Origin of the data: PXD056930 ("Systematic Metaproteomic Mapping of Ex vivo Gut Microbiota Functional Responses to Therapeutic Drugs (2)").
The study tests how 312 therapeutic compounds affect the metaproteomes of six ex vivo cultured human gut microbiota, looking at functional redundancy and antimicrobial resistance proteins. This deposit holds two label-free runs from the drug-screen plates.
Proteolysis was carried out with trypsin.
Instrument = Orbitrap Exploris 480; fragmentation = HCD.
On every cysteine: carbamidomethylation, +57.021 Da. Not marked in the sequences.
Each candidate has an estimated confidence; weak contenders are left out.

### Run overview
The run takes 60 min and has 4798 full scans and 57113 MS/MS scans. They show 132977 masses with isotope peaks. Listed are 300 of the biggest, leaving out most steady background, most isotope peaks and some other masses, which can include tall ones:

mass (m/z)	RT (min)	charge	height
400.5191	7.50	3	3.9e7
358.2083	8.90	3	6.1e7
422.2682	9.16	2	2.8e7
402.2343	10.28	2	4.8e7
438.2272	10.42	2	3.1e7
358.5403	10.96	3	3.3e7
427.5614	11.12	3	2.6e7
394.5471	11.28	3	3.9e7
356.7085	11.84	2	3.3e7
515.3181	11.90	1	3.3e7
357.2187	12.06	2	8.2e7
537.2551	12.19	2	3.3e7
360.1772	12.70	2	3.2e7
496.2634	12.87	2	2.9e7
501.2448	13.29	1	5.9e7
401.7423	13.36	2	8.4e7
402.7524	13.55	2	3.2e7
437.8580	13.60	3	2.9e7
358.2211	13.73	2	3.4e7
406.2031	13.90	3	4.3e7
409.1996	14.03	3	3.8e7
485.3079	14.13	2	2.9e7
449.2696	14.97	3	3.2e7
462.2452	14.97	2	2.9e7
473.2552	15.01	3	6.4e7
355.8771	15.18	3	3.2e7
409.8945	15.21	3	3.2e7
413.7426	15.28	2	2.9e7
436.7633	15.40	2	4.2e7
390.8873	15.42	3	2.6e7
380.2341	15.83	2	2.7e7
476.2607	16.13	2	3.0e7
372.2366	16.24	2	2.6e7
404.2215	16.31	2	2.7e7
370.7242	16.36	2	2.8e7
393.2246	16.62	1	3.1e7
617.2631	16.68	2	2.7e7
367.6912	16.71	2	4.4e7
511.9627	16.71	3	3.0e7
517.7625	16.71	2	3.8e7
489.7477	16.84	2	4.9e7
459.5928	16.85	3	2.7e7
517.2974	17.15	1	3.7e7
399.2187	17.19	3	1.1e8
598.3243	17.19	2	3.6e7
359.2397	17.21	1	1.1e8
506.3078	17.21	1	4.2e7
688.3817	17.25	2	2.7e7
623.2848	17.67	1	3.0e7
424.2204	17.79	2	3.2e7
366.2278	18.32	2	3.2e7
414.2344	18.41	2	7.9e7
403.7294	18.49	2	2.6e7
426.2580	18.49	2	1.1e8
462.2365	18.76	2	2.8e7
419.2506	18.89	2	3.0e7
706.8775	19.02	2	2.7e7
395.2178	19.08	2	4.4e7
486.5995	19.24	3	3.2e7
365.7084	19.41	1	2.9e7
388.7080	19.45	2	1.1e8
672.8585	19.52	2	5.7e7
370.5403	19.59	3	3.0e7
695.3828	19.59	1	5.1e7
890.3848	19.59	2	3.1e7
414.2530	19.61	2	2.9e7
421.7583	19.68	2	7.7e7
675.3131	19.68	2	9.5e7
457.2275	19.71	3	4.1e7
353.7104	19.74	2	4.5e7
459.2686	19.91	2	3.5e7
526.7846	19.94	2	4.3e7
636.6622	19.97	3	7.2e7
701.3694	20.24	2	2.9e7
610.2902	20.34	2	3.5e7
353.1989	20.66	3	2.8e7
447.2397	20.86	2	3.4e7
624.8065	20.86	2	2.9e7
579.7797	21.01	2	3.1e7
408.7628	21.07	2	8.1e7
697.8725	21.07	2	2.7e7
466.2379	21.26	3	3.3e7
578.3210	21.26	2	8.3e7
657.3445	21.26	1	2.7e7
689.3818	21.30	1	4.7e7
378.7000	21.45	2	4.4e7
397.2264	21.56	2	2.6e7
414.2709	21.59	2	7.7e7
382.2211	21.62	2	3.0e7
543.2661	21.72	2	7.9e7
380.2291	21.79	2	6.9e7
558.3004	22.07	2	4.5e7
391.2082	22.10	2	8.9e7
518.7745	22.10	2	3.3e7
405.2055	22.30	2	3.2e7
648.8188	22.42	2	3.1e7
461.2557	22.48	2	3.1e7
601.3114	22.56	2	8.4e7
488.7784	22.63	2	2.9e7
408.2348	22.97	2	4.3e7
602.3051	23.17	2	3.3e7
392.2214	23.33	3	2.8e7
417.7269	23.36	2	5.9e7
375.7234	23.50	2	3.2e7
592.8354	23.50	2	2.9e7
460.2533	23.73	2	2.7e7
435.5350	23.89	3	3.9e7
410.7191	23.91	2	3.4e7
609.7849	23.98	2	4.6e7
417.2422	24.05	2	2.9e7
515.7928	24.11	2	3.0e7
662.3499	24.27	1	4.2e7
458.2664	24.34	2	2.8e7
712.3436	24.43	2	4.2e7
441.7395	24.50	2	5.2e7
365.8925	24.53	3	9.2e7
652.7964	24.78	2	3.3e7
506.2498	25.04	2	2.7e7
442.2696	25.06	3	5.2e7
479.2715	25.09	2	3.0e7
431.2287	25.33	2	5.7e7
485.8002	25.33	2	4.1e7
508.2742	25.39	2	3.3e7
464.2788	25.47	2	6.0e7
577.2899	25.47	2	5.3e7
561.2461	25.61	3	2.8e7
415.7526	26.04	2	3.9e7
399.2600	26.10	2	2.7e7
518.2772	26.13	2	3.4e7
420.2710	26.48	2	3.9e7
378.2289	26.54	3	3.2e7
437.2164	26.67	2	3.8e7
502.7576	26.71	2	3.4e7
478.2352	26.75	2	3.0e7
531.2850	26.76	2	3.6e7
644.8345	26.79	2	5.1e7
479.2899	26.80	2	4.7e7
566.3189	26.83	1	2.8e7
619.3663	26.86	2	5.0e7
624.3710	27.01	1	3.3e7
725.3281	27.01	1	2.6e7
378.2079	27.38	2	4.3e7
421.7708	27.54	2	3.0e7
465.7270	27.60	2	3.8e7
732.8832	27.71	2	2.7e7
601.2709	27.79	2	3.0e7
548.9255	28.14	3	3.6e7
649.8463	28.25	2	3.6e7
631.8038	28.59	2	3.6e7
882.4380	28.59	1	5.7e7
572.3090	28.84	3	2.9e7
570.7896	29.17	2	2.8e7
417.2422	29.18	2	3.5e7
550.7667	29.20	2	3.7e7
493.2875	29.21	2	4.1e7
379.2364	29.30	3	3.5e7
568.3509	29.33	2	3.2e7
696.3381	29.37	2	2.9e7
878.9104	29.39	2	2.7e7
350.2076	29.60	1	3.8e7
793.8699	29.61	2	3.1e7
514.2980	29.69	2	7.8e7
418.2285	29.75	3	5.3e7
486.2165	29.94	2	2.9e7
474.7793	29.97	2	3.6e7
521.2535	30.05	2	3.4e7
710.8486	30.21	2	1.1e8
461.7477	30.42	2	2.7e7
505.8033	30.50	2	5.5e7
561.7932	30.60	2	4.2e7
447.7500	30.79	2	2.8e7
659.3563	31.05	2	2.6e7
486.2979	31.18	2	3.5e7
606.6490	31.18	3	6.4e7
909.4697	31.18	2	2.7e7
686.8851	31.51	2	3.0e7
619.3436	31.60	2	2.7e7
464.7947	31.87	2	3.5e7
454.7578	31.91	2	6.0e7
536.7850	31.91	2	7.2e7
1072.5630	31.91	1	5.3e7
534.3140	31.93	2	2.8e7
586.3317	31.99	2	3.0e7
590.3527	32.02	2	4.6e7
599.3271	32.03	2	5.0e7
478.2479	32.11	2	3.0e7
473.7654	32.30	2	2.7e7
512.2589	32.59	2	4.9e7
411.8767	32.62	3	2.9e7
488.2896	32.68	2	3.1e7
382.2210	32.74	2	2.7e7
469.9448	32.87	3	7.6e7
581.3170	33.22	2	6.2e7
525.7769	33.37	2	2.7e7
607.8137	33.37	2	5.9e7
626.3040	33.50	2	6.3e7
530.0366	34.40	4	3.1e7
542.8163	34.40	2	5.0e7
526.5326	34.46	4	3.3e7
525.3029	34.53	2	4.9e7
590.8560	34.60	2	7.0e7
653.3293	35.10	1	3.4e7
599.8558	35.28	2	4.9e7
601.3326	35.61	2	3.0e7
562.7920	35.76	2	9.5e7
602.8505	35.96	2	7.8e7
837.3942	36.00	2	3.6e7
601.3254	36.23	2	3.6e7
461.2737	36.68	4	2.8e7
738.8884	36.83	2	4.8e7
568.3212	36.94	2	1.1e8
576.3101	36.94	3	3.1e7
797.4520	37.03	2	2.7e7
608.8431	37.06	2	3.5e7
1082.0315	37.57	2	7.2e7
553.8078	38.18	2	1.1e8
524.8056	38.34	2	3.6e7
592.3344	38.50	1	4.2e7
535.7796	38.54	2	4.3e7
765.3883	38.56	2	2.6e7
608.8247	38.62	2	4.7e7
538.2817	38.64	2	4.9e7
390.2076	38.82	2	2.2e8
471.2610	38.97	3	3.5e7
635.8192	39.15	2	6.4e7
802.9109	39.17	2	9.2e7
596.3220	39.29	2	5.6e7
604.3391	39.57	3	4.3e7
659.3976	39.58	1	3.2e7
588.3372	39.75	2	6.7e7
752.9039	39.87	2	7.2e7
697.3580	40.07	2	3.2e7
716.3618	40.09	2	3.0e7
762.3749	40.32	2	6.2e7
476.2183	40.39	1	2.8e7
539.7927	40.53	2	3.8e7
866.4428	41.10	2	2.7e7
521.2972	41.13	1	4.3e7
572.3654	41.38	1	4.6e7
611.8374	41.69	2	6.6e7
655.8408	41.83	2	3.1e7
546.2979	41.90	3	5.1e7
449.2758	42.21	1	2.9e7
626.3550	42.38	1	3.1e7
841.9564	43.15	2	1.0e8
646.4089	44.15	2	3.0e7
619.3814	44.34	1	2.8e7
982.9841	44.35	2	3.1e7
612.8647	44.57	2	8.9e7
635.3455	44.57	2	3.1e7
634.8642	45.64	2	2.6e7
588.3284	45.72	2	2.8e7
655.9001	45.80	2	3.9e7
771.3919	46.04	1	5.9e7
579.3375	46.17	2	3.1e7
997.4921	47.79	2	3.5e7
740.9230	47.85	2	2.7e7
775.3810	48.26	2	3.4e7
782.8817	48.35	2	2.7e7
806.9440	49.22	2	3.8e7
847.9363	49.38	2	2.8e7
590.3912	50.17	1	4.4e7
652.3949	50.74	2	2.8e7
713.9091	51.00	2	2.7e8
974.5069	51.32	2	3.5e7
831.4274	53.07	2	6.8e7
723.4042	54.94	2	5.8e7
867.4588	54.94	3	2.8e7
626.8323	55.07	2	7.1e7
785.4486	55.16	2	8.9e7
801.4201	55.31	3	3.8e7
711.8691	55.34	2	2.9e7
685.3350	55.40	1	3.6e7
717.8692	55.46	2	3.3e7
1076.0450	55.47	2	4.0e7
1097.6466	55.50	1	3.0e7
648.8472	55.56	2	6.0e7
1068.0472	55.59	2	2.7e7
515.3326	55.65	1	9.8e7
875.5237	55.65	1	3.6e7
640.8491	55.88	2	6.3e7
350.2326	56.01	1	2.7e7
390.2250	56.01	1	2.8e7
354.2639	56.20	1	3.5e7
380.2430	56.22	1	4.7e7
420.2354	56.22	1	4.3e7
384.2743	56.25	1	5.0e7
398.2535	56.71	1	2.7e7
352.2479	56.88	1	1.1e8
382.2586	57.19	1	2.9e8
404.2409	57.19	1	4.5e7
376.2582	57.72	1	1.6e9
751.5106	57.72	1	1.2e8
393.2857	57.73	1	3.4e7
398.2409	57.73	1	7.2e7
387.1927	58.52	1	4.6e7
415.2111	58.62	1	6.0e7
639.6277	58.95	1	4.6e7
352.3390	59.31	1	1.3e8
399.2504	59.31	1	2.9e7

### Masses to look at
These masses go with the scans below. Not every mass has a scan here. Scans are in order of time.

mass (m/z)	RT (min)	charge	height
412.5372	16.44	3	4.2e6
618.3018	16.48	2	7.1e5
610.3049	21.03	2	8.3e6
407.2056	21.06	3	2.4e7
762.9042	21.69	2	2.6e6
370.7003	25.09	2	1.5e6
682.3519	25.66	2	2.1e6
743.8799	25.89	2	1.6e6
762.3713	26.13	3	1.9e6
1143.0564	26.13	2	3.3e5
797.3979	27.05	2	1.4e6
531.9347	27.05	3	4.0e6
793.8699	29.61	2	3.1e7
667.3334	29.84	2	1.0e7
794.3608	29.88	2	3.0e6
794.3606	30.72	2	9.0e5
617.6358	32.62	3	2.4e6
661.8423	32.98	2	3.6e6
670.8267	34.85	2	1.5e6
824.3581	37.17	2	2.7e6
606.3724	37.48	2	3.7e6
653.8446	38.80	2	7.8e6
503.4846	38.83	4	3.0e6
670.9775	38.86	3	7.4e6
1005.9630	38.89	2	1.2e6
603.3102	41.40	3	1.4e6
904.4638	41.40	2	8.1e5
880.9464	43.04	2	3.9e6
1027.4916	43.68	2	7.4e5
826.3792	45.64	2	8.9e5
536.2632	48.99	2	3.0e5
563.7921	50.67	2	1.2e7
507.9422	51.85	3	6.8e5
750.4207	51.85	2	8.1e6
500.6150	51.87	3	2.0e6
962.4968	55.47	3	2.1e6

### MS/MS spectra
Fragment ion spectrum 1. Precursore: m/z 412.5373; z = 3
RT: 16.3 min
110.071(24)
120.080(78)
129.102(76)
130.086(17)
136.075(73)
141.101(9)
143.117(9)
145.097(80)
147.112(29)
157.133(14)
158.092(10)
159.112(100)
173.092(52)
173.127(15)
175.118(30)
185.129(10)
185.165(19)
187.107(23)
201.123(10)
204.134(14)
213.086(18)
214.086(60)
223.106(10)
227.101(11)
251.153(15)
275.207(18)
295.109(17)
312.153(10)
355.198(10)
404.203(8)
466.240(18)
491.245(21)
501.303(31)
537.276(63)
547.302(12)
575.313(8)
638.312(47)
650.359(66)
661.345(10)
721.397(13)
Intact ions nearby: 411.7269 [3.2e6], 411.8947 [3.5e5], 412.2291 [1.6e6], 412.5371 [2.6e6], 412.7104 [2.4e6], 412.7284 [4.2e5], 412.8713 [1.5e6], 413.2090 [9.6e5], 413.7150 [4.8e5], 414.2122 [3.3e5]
Explained peaks:
120.080,imm(F)
129.102,y1-H2O
130.086,y1-NH3
147.112,y1
251.153,y4++
275.207,y2
295.109,b2
501.303,y4
Matches:
1. FM[Oxidation]PDVEPEKK [fairly confident, 90%]

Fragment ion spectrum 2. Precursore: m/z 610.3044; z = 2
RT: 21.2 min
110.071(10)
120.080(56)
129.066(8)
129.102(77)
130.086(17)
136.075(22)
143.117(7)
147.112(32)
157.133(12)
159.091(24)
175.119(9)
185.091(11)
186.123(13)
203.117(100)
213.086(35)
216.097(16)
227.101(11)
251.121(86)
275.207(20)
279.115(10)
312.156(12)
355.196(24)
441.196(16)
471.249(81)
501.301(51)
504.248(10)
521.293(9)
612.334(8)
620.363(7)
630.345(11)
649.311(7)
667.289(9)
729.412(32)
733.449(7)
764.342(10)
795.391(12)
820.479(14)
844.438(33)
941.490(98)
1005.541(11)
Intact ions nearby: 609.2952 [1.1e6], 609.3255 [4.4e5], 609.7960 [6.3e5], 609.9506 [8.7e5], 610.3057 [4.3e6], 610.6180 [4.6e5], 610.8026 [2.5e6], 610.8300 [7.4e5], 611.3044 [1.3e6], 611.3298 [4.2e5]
Compared with scan 1, this peptide measures about 16.00 Da lighter. Recurring here: that scan's y1, y2 and y4. Shifted by that mass: scan 1's b2 to 279.115.
Explained peaks:
120.080,imm(F)
129.102,y1-H2O
130.086,y1-NH3
147.112,y1
185.091,int. PD-CO
213.086,int. PD
227.101,int. EP
251.121,a2
275.207,y2
279.115,b2
312.156,int. PDV
355.196,int. PEK
441.196,int. PDVE
471.249,y8++
501.301,y4
612.334,y5-H2O
630.345,y5
667.289,int. PDVEPE
729.412,y6
844.438,y7
941.490,y8
Matches:
1. FMPDVEPEKK [confident, 99%]

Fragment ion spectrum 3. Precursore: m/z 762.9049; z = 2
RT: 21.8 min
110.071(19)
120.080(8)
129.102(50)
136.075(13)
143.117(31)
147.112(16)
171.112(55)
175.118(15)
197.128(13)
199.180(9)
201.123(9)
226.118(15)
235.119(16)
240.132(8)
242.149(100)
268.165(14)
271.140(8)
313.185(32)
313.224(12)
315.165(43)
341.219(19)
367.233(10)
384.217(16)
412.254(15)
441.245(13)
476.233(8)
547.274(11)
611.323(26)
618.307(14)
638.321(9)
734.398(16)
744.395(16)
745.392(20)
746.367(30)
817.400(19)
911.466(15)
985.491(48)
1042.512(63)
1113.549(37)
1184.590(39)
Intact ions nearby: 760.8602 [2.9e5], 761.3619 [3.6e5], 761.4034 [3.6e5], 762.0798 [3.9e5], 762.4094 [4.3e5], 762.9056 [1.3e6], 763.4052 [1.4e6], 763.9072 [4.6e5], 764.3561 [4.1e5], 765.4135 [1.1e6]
Explained peaks:
129.102,y1-H2O
143.117,a2
147.112,y1
171.112,b2
226.118,int. AGP
240.132,int. PAA
242.149,b3
271.140,int. AAGA
313.185,int. AVAA
313.224,a4
341.219,b4
412.254,b5
476.233,y4
547.274,y5
618.307,y6
746.367,y8
817.400,y9
985.491,y11
1042.512,y12
1113.549,y13
1184.590,y14
Matches:
1. AVAVAAGPAAGAAAAEEK [confident, 99%]

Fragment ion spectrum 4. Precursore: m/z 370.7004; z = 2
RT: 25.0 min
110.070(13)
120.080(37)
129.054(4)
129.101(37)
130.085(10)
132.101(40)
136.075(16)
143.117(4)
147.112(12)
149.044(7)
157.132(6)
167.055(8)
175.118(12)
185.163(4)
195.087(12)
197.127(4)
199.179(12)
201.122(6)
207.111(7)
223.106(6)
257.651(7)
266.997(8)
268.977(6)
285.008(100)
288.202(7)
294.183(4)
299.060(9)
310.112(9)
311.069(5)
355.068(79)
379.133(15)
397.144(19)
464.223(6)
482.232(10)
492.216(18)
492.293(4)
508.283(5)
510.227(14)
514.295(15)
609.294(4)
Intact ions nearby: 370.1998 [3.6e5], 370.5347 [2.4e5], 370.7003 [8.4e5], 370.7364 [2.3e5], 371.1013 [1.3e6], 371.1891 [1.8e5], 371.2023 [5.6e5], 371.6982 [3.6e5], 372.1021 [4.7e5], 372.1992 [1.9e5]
Explained peaks:
110.070,imm(H)
132.101,y1
195.087,b2
310.112,b3
379.133,b4-H2O
397.144,b4
482.232,a5
492.216,b5-H2O
510.227,b5
609.294,b6
Matches:
1. GHDSIVL [fairly confident, 95%]

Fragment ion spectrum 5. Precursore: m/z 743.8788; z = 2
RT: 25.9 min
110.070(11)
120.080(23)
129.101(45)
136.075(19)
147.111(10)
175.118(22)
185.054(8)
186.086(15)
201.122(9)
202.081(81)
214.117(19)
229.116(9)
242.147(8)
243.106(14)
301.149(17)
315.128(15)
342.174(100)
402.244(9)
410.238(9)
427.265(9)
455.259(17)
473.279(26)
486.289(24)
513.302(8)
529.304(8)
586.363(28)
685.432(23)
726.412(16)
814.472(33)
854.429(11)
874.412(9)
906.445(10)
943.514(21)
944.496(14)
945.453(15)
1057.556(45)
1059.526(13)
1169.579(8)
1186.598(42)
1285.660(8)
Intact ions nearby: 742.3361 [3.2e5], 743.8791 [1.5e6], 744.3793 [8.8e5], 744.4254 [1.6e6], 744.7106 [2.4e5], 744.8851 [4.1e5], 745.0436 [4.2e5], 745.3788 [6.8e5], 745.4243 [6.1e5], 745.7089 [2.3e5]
Explained peaks:
175.118,y1
185.054,b2-NH3
201.122,int. VE-CO
202.081,b2
214.117,int. NV
229.116,int. VE
301.149,b3
402.244,y3
473.279,y4
586.363,y5
685.432,y6
814.472,y7
943.514,y8
1057.556,y9
1169.579,y10-NH3
1186.598,y10
1285.660,y11
Matches:
1. SNVENEEVIAQVR [confident, 99%]

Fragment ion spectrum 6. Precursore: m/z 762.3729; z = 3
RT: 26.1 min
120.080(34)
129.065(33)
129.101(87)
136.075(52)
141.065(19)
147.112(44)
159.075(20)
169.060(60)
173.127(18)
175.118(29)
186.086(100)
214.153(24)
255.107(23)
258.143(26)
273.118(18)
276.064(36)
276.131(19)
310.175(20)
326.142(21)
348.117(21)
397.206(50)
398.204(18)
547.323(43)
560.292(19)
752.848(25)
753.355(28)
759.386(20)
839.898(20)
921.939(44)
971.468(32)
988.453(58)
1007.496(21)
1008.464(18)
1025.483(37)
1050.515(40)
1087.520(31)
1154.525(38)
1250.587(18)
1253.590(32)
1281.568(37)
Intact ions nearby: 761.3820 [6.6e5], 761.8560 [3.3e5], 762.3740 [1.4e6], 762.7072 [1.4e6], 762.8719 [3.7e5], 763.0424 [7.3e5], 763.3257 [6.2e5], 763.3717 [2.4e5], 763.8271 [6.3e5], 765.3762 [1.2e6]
Explained peaks:
120.080,imm(F)
129.101,y1-H2O
136.075,imm(Y)
141.065,int. SA-H2O
147.112,y1
159.075,int. SA
169.060,b2-NH3
186.086,b2
255.107,b3-H2O
258.143,int. EK
273.118,b3
276.131,int. FQ
310.175,y2
326.142,b4-H2O
397.206,y3
839.898,y15-NH3++
921.939,y16++
971.468,y17++
1008.464,y9-NH3
1025.483,y9
1050.515,y19++
1154.525,y10
1253.590,y11
Matches:
1. GQSAVFQGEKVEGNDQTISYK [confident, 99%]

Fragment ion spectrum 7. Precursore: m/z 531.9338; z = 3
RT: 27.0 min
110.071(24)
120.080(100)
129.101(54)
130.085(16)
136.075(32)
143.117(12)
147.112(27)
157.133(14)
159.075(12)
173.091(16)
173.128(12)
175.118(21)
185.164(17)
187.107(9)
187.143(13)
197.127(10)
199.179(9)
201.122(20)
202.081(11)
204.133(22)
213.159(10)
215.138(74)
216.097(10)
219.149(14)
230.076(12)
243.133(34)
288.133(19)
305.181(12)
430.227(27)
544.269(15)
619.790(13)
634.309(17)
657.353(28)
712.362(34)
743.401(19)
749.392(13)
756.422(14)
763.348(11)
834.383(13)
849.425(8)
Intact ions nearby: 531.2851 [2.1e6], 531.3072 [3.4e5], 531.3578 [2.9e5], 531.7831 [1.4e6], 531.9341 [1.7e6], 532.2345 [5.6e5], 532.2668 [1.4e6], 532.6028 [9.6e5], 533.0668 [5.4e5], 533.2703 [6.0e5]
Explained peaks:
110.071,imm(H)
120.080,imm(F)
129.101,y1-H2O
130.085,y1-NH3
136.075,imm(Y)
147.112,y1
159.075,int. TG
173.128,int. IS-CO
187.107,y2-NH3
201.122,int. IS
202.081,int. SN
204.133,y2
215.138,a2
216.097,int. NT
243.133,b2
305.181,y3
619.790,y11++
712.362,y6
849.425,y7
Matches:
1. IEISNTSHPFYTGK [tentative, 50%]
2. LEISNTSHPFYTGK [tentative, 50%]
Leucine and isoleucine cannot be told apart here.

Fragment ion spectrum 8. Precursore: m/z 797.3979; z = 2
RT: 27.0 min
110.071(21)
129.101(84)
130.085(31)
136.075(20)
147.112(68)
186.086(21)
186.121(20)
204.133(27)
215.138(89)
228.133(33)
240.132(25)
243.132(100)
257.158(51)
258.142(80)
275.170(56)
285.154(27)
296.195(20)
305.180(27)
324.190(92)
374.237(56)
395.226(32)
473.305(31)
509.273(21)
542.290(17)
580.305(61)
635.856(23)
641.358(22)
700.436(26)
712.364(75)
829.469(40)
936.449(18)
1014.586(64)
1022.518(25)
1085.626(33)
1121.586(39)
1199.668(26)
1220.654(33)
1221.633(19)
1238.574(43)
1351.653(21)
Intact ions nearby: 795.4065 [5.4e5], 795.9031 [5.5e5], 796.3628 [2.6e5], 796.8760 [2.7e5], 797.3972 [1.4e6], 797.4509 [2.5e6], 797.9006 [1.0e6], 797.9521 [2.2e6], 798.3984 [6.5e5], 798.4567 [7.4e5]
Explained peaks:
110.071,imm(H)
129.101,y1-H2O
130.085,y1-NH3
136.075,imm(Y)
147.112,y1
186.121,y2-H2O
204.133,y2
215.138,a2
243.132,b2
305.180,y3
712.364,y6
936.449,y8
1238.574,y11
1351.653,y12
Matches:
1. IEISNTSHPFYTGK [tentative, 50%]
2. LEISNTSHPFYTGK [tentative, 50%]
Leucine and isoleucine cannot be told apart here.

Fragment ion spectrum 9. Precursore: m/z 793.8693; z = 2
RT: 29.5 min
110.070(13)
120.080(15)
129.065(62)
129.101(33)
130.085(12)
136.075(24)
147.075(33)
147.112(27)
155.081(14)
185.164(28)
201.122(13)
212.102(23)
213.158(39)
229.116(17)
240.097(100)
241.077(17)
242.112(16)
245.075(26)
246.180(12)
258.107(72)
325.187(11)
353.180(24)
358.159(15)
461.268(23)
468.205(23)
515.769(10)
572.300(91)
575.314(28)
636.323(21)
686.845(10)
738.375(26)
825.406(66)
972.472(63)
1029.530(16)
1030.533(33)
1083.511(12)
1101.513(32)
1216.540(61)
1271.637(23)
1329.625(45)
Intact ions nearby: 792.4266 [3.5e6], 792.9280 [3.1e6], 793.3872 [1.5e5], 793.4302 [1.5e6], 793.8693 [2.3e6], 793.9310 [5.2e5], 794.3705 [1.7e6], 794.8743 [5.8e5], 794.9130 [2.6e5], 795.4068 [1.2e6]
Explained peaks:
120.080,imm(F)
129.101,y1-H2O
130.085,y1-NH3
136.075,imm(Y)
147.112,y1
201.122,int. LD-CO
229.116,int. LD
240.097,b2-H2O
245.075,int. DE
246.180,y2
258.107,b2
353.180,b3-H2O
358.159,int. LDE
461.268,y4
468.205,b4-H2O
575.314,y5
738.375,y6
825.406,y7
972.472,y8
1083.511,y9-H2O
1101.513,y9
1216.540,y10
1329.625,y11
Matches:
1. EQLDEFSYNSQVK [confident, 99%]

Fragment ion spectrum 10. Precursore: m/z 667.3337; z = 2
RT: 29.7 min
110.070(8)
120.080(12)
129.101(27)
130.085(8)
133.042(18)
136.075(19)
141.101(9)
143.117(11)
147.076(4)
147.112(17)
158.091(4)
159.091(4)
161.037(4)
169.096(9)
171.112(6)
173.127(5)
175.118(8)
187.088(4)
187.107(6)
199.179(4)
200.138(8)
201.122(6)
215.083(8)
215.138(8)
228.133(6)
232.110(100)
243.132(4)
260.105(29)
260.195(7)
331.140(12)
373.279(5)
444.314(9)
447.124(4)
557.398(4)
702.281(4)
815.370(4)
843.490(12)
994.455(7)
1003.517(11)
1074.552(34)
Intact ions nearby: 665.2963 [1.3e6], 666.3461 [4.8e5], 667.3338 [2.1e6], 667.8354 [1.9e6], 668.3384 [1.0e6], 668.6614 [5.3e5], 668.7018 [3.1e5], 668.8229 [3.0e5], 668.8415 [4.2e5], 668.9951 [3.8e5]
Explained peaks:
129.101,y1-H2O
130.085,y1-NH3
133.042,a1
143.117,int. VA-CO
147.112,y1
171.112,int. VA
232.110,a2
260.105,b2
260.195,y2
331.140,b3
373.279,y3
444.314,y4
447.124,int. CGND
557.398,y5
843.490,y8
1003.517,y9
1074.552,y10
Matches:
1. CVACGNDIALIK [confident, 99%]

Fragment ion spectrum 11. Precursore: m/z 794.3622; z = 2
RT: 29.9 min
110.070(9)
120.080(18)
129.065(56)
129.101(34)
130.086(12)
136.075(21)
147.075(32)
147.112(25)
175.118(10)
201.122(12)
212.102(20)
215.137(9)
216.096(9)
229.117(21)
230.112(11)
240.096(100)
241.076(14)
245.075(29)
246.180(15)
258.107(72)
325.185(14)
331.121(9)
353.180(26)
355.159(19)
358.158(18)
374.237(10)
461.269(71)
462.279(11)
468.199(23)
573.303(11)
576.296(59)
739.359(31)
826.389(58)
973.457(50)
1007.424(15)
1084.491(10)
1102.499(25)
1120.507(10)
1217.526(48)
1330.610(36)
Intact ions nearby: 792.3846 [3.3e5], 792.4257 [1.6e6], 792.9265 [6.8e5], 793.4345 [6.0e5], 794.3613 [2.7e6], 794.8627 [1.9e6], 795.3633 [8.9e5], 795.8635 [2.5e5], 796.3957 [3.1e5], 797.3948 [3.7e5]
Relative to scan 9, the neutral mass is about 0.99 Da heavier. Shared peaks include that scan's b2, y1, y2 and y4. Shifted by that mass: scan 9's y5 to 576.296, y6 to 739.359, y7 to 826.389, y8 to 973.457, y9 to 1102.499.
Explained peaks:
120.080,imm(F)
129.101,y1-H2O
130.086,y1-NH3
136.075,imm(Y)
147.112,y1
201.122,int. LD-CO
216.096,int. SQ
229.117,int. LD
230.112,a2
240.096,b2-H2O
245.075,int. DE
246.180,y2
258.107,b2
331.121,int. N[Deamidated]SQ
353.180,b3-H2O
358.158,int. LDE
374.237,y3
461.269,y4
576.296,y5
739.359,y6
826.389,y7
973.457,y8
1084.491,y9-H2O
1102.499,y9
1217.526,y10
1330.610,y11
Matches:
1. EQLDEFSYN[Deamidated]SQVK [confident, 99%]

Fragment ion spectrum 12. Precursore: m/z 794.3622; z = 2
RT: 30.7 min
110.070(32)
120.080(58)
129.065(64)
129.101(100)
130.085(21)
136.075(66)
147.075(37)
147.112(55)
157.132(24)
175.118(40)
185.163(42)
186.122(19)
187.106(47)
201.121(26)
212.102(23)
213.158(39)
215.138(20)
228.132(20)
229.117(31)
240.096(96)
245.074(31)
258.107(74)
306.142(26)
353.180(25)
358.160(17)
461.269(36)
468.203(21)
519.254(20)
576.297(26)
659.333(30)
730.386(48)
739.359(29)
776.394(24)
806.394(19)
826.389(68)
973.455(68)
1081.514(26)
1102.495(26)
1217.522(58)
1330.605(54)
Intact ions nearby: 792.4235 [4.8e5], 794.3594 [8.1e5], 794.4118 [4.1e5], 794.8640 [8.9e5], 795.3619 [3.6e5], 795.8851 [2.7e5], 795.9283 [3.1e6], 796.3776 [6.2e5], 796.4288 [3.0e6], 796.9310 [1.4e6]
The same precursor as scan 11. Recurring here: scan 11's y4, y5, y6, y7, y8, y9, y10 and y11.
Explained peaks:
120.080,imm(F)
129.101,y1-H2O
130.085,y1-NH3
136.075,imm(Y)
147.112,y1
201.121,int. LD-CO
228.132,int. QV
229.117,int. LD
240.096,b2-H2O
245.074,int. DE
258.107,b2
353.180,b3-H2O
358.160,int. LDE
461.269,y4
468.203,b4-H2O
576.297,y5
739.359,y6
826.389,y7
973.455,y8
1102.495,y9
1217.522,y10
1330.605,y11
Matches:
1. EQLDEFSYN[Deamidated]SQVK [confident, 99%]

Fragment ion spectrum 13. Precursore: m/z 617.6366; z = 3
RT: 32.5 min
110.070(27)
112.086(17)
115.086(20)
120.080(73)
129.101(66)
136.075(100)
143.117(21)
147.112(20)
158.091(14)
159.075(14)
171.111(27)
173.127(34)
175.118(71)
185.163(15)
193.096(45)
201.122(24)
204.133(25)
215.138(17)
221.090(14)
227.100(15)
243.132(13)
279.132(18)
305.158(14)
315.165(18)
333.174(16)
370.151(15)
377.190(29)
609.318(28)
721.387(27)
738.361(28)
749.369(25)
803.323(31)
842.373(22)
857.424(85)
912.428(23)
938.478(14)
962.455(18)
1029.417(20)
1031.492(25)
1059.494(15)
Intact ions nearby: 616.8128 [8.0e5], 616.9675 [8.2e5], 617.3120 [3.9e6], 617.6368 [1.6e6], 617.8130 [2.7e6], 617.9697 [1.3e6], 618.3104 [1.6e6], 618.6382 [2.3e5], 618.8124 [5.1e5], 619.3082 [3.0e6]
Explained peaks:
110.070,imm(H)
129.101,y1-H2O
136.075,imm(Y)
147.112,y1
204.133,y2
315.165,y3-H2O
333.174,y3
370.151,b3
609.318,y5
738.361,y6
842.373,b9
938.478,y8
Matches:
1. MTHISTGGGASLEYLEGK [fairly confident, 90%]
Likely also present: GYRPQFYFR [z=2] - y1 175.118, b2 221.090, b3 377.190, b6 749.369, y6 857.424, b7 912.428, b8 1059.494

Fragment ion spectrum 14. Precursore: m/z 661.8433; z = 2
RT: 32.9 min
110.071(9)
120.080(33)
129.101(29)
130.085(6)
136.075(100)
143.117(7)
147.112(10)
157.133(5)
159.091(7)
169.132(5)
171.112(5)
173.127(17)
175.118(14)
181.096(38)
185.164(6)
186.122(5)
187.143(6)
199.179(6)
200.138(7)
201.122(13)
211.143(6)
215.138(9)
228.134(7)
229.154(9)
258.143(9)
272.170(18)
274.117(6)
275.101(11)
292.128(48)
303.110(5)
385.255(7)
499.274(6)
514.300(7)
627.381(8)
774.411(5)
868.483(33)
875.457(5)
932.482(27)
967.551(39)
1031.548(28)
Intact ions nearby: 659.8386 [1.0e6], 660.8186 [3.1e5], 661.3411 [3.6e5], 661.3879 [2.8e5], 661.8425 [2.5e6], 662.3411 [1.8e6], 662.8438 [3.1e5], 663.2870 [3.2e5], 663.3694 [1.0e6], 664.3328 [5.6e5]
Explained peaks:
136.075,imm(Y)
175.118,y1
200.138,int. QV-CO
211.143,int. IP
228.134,int. QV
258.143,int. VGT
272.170,y2
274.117,b2-H2O
275.101,b2-NH3
292.128,b2
385.255,y3
514.300,y4
627.381,y5
774.411,y6
868.483,y8-CH4SO
875.457,y7
932.482,y8
967.551,y9-CH4SO
1031.548,y9
Matches:
1. YQVGTM[Oxidation]IEIPR [confident, 99%]

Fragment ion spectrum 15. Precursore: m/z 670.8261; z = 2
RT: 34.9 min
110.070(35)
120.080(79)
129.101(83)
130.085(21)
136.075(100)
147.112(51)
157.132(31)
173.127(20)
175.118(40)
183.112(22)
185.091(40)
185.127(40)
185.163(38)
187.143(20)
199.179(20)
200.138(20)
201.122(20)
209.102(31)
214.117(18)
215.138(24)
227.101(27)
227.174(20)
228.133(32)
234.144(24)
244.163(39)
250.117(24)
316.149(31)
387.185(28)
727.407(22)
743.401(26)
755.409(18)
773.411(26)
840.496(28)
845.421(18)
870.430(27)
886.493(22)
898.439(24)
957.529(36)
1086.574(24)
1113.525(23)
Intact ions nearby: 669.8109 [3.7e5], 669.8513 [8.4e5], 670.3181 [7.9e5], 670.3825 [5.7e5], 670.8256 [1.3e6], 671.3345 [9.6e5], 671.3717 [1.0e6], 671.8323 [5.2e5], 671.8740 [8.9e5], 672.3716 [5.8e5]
Explained peaks:
120.080,imm(F)
129.101,y1-H2O
130.085,y1-NH3
147.112,y1
200.138,a2
228.133,b2
234.144,y2
755.409,y7
870.430,y8
1113.525,y10
Matches:
1. INDQDGGFFLSK [fairly confident, 90%]
Likely also present: SDIALIQIQNPK [z=2] - y2 244.163, b3 316.149, b4 387.185, y6 727.407, y7 840.496

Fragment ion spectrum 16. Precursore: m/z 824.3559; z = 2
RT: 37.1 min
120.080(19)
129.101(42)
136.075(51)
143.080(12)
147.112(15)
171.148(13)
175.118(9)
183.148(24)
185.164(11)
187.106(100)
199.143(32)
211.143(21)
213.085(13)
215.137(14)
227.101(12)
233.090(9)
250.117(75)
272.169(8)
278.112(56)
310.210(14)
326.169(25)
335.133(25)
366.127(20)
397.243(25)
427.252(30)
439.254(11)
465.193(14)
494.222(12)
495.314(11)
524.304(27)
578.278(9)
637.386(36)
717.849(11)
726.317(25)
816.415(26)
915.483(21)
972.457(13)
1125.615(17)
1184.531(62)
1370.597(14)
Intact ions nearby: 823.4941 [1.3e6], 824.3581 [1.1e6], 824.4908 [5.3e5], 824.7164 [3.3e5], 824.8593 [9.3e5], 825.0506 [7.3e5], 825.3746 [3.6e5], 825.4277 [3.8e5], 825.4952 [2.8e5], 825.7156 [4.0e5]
Explained peaks:
120.080,imm(F)
129.101,y1-H2O
136.075,imm(Y)
147.112,y1
250.117,a2
278.112,b2
335.133,b3
726.317,y6
972.457,y8
1184.531,y10
1370.597,y12
Matches:
1. NYGEPDFVCFNASK [fairly confident, 85%]

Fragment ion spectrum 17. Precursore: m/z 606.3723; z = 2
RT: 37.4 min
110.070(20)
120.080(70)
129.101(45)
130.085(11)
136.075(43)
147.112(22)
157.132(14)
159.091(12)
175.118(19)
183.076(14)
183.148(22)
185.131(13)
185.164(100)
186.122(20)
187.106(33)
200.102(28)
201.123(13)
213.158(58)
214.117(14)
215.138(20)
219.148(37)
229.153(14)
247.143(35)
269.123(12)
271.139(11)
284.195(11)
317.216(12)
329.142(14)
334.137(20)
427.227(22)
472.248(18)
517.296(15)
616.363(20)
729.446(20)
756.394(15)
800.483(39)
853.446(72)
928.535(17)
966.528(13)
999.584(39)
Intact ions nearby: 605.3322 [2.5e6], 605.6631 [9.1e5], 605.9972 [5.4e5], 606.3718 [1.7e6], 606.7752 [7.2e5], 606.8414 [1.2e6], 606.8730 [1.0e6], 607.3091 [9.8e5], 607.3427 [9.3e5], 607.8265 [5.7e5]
Explained peaks:
129.101,y1-H2O
130.085,y1-NH3
147.112,y1
185.164,a2
213.158,b2
271.139,int. AQA
284.195,b3
317.216,y3
517.296,y5
616.363,y6
729.446,y7
800.483,y8
928.535,y9
999.584,y10
Matches:
1. VLAQAIVAEGLK [confident, 99%]

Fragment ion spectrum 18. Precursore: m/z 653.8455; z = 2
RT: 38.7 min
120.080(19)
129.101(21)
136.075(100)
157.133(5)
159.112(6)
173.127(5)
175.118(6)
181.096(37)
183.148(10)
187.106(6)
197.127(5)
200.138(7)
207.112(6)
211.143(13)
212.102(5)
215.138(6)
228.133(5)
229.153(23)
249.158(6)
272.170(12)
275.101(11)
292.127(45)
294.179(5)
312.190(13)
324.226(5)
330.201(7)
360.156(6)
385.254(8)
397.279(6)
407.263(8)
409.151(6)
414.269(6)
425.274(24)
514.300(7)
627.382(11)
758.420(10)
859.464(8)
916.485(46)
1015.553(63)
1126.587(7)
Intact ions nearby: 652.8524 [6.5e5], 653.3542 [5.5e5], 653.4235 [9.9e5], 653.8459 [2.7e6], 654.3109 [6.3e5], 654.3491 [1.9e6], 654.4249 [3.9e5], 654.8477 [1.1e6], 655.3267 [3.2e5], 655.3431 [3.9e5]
Against scan 14, the neutral mass is about 16.00 Da lighter. The peaks in common include that scan's b2, y1, y2, y3, y4 and y5. Shifted by that mass: scan 14's y6 to 758.420, y7 to 859.464, y8 to 916.485, y9 to 1015.553.
Explained peaks:
136.075,imm(Y)
175.118,y1
183.148,int. IP-CO
200.138,int. QV-CO
211.143,int. IP
228.133,int. QV
272.170,y2
275.101,b2-NH3
292.127,b2
385.254,y3
514.300,y4
627.382,y5
758.420,y6
859.464,y7
916.485,y8
1015.553,y9
1126.587,y10-NH3
Matches:
1. YQVGTMIEIPR [confident, 99%]

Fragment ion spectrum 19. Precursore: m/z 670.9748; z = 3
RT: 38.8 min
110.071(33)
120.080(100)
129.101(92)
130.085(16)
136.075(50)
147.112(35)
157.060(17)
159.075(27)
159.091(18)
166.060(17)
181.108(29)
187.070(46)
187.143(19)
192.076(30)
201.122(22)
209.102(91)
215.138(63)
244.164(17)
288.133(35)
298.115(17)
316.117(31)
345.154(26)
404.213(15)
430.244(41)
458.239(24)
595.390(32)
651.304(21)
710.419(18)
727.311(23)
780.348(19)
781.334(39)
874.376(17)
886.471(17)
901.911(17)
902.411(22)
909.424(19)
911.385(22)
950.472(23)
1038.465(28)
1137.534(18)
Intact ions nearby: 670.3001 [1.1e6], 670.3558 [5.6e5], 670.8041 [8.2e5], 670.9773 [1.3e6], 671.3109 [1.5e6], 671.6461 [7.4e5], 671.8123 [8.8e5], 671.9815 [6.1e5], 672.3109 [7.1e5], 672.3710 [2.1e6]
Explained peaks:
110.071,imm(H)
120.080,imm(F)
129.101,y1-H2O
130.085,y1-NH3
147.112,y1
159.075,int. DA-CO
181.108,a2
187.070,int. DA
201.122,y2-NH3
209.102,b2
404.213,y4
727.311,b7
781.334,y7
874.376,b8
901.911,y16++
902.411,y16++ 13C
909.424,y8
1038.465,y9
1137.534,y10
Matches:
1. AHFDAGQFVEKFDDEGAK [fairly confident, 90%]

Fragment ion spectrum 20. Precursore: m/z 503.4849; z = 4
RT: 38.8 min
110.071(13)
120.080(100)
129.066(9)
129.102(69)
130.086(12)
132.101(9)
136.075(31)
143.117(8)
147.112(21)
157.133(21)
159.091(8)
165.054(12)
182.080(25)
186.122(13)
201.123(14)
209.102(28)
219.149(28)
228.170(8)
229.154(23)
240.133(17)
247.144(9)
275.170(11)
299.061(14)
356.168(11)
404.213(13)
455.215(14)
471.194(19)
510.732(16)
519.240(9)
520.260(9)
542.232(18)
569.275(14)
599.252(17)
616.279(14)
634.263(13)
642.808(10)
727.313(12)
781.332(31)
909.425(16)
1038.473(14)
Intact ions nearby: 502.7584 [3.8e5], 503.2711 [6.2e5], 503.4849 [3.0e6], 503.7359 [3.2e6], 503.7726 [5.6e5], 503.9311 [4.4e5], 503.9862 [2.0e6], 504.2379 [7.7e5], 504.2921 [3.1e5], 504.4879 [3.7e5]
The same neutral mass as scan 19, at another charge and at about the same time. The peaks in common include that scan's b2, b7, y1, y4, y7, y8 and y9.
Explained peaks:
110.071,imm(H)
120.080,imm(F)
129.066,int. AG
129.102,y1-H2O
130.086,y1-NH3
147.112,y1
201.123,y2-NH3
209.102,b2
219.149,int. FV-CO
247.144,int. FV
275.170,y3
356.168,b3
404.213,y4
455.215,y8++
471.194,b4
510.732,y9-H2O++
519.240,y5
542.232,b5
569.275,y10++
599.252,b6
634.263,y6
642.808,y11++
727.313,b7
781.332,y7
909.425,y8
1038.473,y9
Matches:
1. AHFDAGQFVEKFDDEGAK [confident, 99%]

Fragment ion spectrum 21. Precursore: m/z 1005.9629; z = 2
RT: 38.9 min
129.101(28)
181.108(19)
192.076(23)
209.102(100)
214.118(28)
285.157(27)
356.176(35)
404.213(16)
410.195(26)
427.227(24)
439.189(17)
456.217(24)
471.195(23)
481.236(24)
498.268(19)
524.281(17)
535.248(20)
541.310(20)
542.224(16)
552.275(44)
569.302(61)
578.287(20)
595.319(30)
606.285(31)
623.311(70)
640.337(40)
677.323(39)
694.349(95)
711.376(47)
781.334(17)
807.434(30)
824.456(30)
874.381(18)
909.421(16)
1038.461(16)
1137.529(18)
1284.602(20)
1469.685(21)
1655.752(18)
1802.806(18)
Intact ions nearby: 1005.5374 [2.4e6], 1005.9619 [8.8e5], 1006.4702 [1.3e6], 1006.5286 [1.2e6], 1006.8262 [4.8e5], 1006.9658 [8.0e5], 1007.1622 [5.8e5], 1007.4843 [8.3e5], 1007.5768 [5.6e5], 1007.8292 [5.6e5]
The same neutral mass as scan 20, at another charge and at about the same time. Recurring here: scan 20's b2, b3, b4, b5, y4, y7, y8 and y9.
Explained peaks:
129.101,y1-H2O
181.108,a2
209.102,b2
356.176,b3
404.213,y4
471.195,b4
542.224,b5
781.334,y7
874.381,b8
909.421,y8
1038.461,y9
1137.529,y10
1284.602,y11
1469.685,y13
1655.752,y15
1802.806,y16
Matches:
1. AHFDAGQFVEKFDDEGAK [confident, 99%]

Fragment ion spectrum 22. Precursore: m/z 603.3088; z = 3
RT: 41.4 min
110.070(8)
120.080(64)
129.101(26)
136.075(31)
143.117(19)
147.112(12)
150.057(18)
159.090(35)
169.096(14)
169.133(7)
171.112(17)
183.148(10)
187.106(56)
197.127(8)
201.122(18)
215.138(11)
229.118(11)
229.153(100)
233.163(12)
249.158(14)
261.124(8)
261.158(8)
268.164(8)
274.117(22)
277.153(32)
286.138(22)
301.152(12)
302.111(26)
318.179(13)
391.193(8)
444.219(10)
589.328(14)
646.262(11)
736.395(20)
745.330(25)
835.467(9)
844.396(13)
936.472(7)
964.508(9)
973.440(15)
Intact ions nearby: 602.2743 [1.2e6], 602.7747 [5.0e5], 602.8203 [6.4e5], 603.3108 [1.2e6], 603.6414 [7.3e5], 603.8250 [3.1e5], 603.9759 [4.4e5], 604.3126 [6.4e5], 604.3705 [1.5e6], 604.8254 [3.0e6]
Explained peaks:
120.080,imm(F)
129.101,y1-H2O
147.112,y1
169.096,b2-NH3
589.328,y5
646.262,b6
736.395,y6
745.330,b7
835.467,y7
844.396,b8
964.508,y8
973.440,b9
Matches:
1. KGESEDVVEVFSNQLK [fairly confident, 90%]

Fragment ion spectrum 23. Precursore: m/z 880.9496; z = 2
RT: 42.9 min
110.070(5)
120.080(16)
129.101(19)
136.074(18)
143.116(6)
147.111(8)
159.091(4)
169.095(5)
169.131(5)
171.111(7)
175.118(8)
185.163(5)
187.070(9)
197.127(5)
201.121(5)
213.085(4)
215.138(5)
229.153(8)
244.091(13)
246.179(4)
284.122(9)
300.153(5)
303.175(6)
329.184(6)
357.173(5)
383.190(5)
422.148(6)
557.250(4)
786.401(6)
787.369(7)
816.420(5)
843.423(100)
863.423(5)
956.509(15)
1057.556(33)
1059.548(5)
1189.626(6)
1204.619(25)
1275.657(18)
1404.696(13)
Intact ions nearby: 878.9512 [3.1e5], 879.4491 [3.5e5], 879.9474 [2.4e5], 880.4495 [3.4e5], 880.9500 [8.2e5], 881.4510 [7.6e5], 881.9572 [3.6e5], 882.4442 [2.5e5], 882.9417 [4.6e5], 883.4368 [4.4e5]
Explained peaks:
120.080,imm(F)
143.116,int. GL-CO
171.111,int. GL
175.118,y1
187.070,b2
197.127,int. TI-H2O
215.138,int. TI
244.091,b3
300.153,int. EGL
303.175,y2
357.173,b4
557.250,b6
843.423,y8
956.509,y9
1057.556,y10
1204.619,y11
1275.657,y12
1404.696,y13
Matches:
1. GEGLEAFTIPGSVAEQR [confident, 99%]

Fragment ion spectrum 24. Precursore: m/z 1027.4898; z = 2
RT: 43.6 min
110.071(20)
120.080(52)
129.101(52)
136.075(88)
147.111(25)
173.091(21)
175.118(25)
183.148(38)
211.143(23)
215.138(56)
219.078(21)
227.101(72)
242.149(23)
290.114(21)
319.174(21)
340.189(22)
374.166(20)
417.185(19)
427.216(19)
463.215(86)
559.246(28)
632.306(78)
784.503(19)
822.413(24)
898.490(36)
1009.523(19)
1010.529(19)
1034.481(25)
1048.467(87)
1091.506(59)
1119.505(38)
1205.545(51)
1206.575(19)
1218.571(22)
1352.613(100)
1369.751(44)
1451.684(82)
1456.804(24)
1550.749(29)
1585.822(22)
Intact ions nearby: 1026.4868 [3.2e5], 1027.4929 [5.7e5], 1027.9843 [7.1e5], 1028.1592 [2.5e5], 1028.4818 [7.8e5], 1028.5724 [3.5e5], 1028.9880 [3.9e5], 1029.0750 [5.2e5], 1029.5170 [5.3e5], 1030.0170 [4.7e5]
Explained peaks:
120.080,imm(F)
129.101,y1-H2O
147.111,y1
219.078,b2
290.114,b3
632.306,y5
1048.467,y9
1119.505,y10
1218.571,y11
Matches:
1. AM[Oxidation]AAGASFIVAPGFDPEVCK [fairly confident, 90%]

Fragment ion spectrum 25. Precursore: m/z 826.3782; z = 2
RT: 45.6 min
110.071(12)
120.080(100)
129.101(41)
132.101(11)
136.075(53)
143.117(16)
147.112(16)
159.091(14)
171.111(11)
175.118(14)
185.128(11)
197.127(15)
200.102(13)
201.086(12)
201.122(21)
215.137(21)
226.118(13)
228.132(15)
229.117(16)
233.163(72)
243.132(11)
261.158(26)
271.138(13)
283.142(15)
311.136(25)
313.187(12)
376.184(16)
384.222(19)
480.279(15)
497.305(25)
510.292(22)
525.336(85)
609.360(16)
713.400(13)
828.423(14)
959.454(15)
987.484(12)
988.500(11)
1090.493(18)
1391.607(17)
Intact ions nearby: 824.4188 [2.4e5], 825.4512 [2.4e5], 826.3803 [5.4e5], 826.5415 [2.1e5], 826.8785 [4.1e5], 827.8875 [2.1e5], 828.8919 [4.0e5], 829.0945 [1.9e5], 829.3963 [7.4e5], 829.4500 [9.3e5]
Explained peaks:
120.080,imm(F)
129.101,y1-H2O
147.112,y1
185.128,int. AL
201.122,int. ID-CO
229.117,int. ID
233.163,a2
261.158,b2
376.184,b3
525.336,y5
713.400,y7
828.423,y8
959.454,y9
1090.493,y10
Matches:
1. FIDADMMDGMPPALK [confident, 99%]

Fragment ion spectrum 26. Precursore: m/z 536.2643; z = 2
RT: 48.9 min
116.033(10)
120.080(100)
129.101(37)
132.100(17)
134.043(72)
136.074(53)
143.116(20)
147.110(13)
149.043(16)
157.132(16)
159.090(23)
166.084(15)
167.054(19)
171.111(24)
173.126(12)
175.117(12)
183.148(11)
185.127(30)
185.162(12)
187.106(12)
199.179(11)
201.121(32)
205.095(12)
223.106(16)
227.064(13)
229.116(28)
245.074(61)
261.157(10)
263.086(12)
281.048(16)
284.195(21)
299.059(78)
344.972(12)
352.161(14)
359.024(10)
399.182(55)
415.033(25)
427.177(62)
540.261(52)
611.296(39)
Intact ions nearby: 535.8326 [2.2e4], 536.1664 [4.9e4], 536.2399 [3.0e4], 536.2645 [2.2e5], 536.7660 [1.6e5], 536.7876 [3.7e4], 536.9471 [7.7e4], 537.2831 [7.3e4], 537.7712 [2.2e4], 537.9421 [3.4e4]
Explained peaks:
116.033,y1-H2O
134.043,y1
245.074,y2-H2O
263.086,y2
284.195,int. LAV
399.182,a4
427.177,b4
540.261,b5
611.296,b6
Matches:
1. [Gln->pyro-Glu]-QSDILAVVED [confident, 99%]

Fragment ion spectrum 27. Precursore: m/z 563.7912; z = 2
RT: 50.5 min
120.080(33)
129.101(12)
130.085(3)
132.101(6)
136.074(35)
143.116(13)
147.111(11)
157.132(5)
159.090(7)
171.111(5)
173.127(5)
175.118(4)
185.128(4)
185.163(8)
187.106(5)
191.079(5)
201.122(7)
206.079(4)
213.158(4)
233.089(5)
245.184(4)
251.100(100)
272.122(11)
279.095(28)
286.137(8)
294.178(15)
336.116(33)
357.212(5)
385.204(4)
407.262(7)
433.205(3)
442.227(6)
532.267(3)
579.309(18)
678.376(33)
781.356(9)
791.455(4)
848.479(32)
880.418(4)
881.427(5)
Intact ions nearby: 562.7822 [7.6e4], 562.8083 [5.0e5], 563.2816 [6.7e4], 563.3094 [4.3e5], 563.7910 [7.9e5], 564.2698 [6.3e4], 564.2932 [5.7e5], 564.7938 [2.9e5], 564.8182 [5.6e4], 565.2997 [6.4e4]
Explained peaks:
120.080,imm(F)
129.101,y1-H2O
130.085,y1-NH3
136.074,imm(Y)
143.116,int. GI-CO
147.111,y1
171.111,int. GI
185.163,int. IV-CO
213.158,int. IV
251.100,a2
272.122,int. VGD
279.095,b2
286.137,int. GDL
294.178,y2
336.116,b3
385.204,int. IVGD
407.262,y3
433.205,int. GDLF
579.309,y5
678.376,y6
791.455,y7
848.479,y8
Matches:
1. DYGIVGDLFK [confident, 99%]

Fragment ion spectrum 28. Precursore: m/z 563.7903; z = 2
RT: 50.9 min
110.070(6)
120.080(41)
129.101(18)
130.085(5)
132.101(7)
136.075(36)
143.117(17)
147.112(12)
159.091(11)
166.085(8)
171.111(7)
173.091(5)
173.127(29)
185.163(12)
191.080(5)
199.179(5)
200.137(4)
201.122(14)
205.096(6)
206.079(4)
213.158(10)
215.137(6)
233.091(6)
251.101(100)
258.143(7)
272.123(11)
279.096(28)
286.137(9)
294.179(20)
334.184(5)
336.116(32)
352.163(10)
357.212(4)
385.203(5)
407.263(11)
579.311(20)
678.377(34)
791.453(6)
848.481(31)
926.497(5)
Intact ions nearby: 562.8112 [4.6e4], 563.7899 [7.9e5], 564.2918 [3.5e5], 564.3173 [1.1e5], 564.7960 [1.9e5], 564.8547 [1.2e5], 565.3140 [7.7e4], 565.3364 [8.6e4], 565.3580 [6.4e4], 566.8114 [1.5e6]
Same precursor as scan 27 and at about the same time. Recurring here: that scan's b3, y1, y2, y3, y5, y6, y7 and y8.
Explained peaks:
120.080,imm(F)
129.101,y1-H2O
130.085,y1-NH3
136.075,imm(Y)
143.117,int. GI-CO
147.112,y1
171.111,int. GI
185.163,int. IV-CO
213.158,int. IV
251.101,a2
272.123,int. VGD
279.096,b2
286.137,int. GDL
294.179,y2
336.116,b3
385.203,int. IVGD
407.263,y3
579.311,y5
678.377,y6
791.453,y7
848.481,y8
Matches:
1. DYGIVGDLFK [confident, 99%]

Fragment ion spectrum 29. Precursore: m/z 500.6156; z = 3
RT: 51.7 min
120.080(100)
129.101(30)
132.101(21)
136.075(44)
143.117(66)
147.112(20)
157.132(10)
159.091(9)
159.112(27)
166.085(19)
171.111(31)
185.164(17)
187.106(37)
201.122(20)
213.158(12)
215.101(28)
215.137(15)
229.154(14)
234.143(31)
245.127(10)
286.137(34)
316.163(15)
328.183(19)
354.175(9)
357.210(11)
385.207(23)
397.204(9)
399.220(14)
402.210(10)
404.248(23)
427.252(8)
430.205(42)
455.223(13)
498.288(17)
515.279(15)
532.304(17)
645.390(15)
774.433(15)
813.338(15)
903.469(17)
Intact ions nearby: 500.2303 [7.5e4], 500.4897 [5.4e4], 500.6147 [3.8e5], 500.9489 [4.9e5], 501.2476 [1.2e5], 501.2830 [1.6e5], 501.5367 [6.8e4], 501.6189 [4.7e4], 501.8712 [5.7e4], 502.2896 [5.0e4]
Explained peaks:
129.101,y1-H2O
143.117,a2
147.112,y1
171.111,b2
234.143,y2
286.137,b3
328.183,int. DVL
357.210,a4
385.207,b4
404.248,y4
427.252,int. VDVL
498.288,b5
515.279,y5-NH3
532.304,y5
645.390,y6
774.433,y7
903.469,y8
Matches:
1. AVDVLVEELQAVSK [confident, 99%]

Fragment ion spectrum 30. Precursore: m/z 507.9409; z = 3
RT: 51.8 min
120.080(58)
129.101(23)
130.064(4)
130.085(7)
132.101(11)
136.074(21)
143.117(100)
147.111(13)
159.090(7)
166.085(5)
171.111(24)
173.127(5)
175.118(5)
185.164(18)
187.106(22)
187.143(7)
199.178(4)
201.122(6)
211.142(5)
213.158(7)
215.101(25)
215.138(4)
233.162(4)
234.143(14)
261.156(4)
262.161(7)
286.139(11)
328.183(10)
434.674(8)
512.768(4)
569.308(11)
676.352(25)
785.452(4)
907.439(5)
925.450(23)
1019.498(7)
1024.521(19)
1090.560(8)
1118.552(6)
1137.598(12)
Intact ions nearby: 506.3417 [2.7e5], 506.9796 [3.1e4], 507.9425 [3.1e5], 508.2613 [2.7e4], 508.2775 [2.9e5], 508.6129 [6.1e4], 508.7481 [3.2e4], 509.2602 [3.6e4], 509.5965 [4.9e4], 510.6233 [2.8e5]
Against scan 29, the neutral mass is about 21.98 Da heavier. The peaks in common include that scan's b2, b3, y1 and y2. Shifted by that mass: that scan's y8 to 925.450.
Explained peaks:
129.101,y1-H2O
130.085,y1-NH3
143.117,a2
147.111,y1
171.111,b2
185.164,int. VL-CO
187.106,int. VS
213.158,int. VL
215.101,int. VD
234.143,y2
286.139,b3
328.183,int. DVL
512.768,y9++
569.308,y10++
676.352,y12++
907.439,y8-H2O
925.450,y8
1024.521,y9
1090.560,a10
1118.552,b10
1137.598,y10
Matches:
1. AVDVLVEELQAVSK, carrying a sodium ion in place of a proton (+21.982 Da) at an undetermined site [fairly confident, 90%]

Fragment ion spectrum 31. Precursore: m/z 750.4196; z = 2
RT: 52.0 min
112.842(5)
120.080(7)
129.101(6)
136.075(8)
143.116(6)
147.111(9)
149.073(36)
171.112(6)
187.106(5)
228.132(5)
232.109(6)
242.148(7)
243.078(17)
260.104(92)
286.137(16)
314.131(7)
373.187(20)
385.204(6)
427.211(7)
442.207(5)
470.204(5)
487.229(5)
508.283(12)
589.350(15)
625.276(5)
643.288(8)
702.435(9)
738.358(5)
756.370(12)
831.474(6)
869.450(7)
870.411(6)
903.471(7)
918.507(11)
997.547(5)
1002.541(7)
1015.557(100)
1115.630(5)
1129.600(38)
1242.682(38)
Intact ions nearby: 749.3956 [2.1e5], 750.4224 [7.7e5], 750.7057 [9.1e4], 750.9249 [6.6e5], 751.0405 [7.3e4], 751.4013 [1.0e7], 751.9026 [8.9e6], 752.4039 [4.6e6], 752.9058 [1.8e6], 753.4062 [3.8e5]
Same neutral mass as scan 29, in a different charge state and at about the same time. Recurring here: scan 29's b2, b3, b4, y1 and y8.
Explained peaks:
129.101,y1-H2O
143.116,a2
147.111,y1
171.112,b2
286.137,b3
385.204,b4
903.471,y8
1002.541,y9
1115.630,y10
Matches:
1. AVDVLVEELQAVSK [fairly confident, 90%]

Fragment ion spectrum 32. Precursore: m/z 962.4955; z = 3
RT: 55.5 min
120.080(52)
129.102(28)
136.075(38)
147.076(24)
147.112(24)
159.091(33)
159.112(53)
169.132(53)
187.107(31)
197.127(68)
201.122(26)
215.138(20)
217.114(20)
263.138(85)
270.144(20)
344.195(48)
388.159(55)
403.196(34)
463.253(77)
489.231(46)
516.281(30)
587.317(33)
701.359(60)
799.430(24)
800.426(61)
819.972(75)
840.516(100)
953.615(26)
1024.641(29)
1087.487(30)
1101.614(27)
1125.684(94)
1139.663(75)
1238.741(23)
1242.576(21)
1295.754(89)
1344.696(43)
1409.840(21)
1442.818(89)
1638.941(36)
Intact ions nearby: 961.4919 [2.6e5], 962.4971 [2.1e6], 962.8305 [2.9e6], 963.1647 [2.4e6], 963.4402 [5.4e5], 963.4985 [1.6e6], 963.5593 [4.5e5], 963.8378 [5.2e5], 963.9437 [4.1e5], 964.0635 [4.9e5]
Explained peaks:
129.102,y1-H2O
147.112,y1
159.112,a2
187.107,b2
1087.487,b10
1101.614,y10
1344.696,y13
Matches:
1. SVN[Deamidated]DVKADEQILDIGDASAQELAEILK [tentative, 45%]
2. SVNDVKADEQ[Deamidated]ILDIGDASAQELAEILK [doubtful, 5%]
The peaks do not settle the modification site.

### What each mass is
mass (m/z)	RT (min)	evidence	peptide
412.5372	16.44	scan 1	FM[Oxidation]PDVEPEKK
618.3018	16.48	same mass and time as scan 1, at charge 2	FM[Oxidation]PDVEPEKK
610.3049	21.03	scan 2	FMPDVEPEKK
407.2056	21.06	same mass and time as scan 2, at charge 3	FMPDVEPEKK
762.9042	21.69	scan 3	AVAVAAGPAAGAAAAEEK
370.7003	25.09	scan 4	GHDSIVL
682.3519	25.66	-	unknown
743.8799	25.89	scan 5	SNVENEEVIAQVR
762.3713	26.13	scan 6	GQSAVFQGEKVEGNDQTISYK
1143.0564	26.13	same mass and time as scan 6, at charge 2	GQSAVFQGEKVEGNDQTISYK
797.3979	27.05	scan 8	IEISNTSHPFYTGK (I or L uncertain)
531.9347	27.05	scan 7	IEISNTSHPFYTGK (I or L uncertain)
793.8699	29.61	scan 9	EQLDEFSYNSQVK
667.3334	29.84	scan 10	CVACGNDIALIK
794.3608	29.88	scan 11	EQLDEFSYN[Deamidated]SQVK
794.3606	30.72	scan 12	EQLDEFSYN[Deamidated]SQVK
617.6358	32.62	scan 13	MTHISTGGGASLEYLEGK
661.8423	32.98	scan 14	YQVGTM[Oxidation]IEIPR
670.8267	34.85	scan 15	INDQDGGFFLSK
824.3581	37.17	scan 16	NYGEPDFVCFNASK
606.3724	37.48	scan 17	VLAQAIVAEGLK
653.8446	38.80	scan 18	YQVGTMIEIPR
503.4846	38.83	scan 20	AHFDAGQFVEKFDDEGAK
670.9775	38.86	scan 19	AHFDAGQFVEKFDDEGAK
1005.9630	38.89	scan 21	AHFDAGQFVEKFDDEGAK
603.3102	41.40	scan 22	KGESEDVVEVFSNQLK
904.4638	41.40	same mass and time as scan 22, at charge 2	KGESEDVVEVFSNQLK
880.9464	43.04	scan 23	GEGLEAFTIPGSVAEQR
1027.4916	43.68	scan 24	AM[Oxidation]AAGASFIVAPGFDPEVCK
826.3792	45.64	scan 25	FIDADMMDGMPPALK
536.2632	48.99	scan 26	[Gln->pyro-Glu]-QSDILAVVED
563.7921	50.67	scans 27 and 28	DYGIVGDLFK
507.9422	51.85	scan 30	AVDVLVEELQAVSK with a sodium ion in place of a proton (+21.982 Da) (unlocalised)
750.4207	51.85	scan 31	AVDVLVEELQAVSK
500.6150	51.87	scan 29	AVDVLVEELQAVSK
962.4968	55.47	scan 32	SVN[Deamidated]DVKADEQILDIGDASAQELAEILK (only a guess)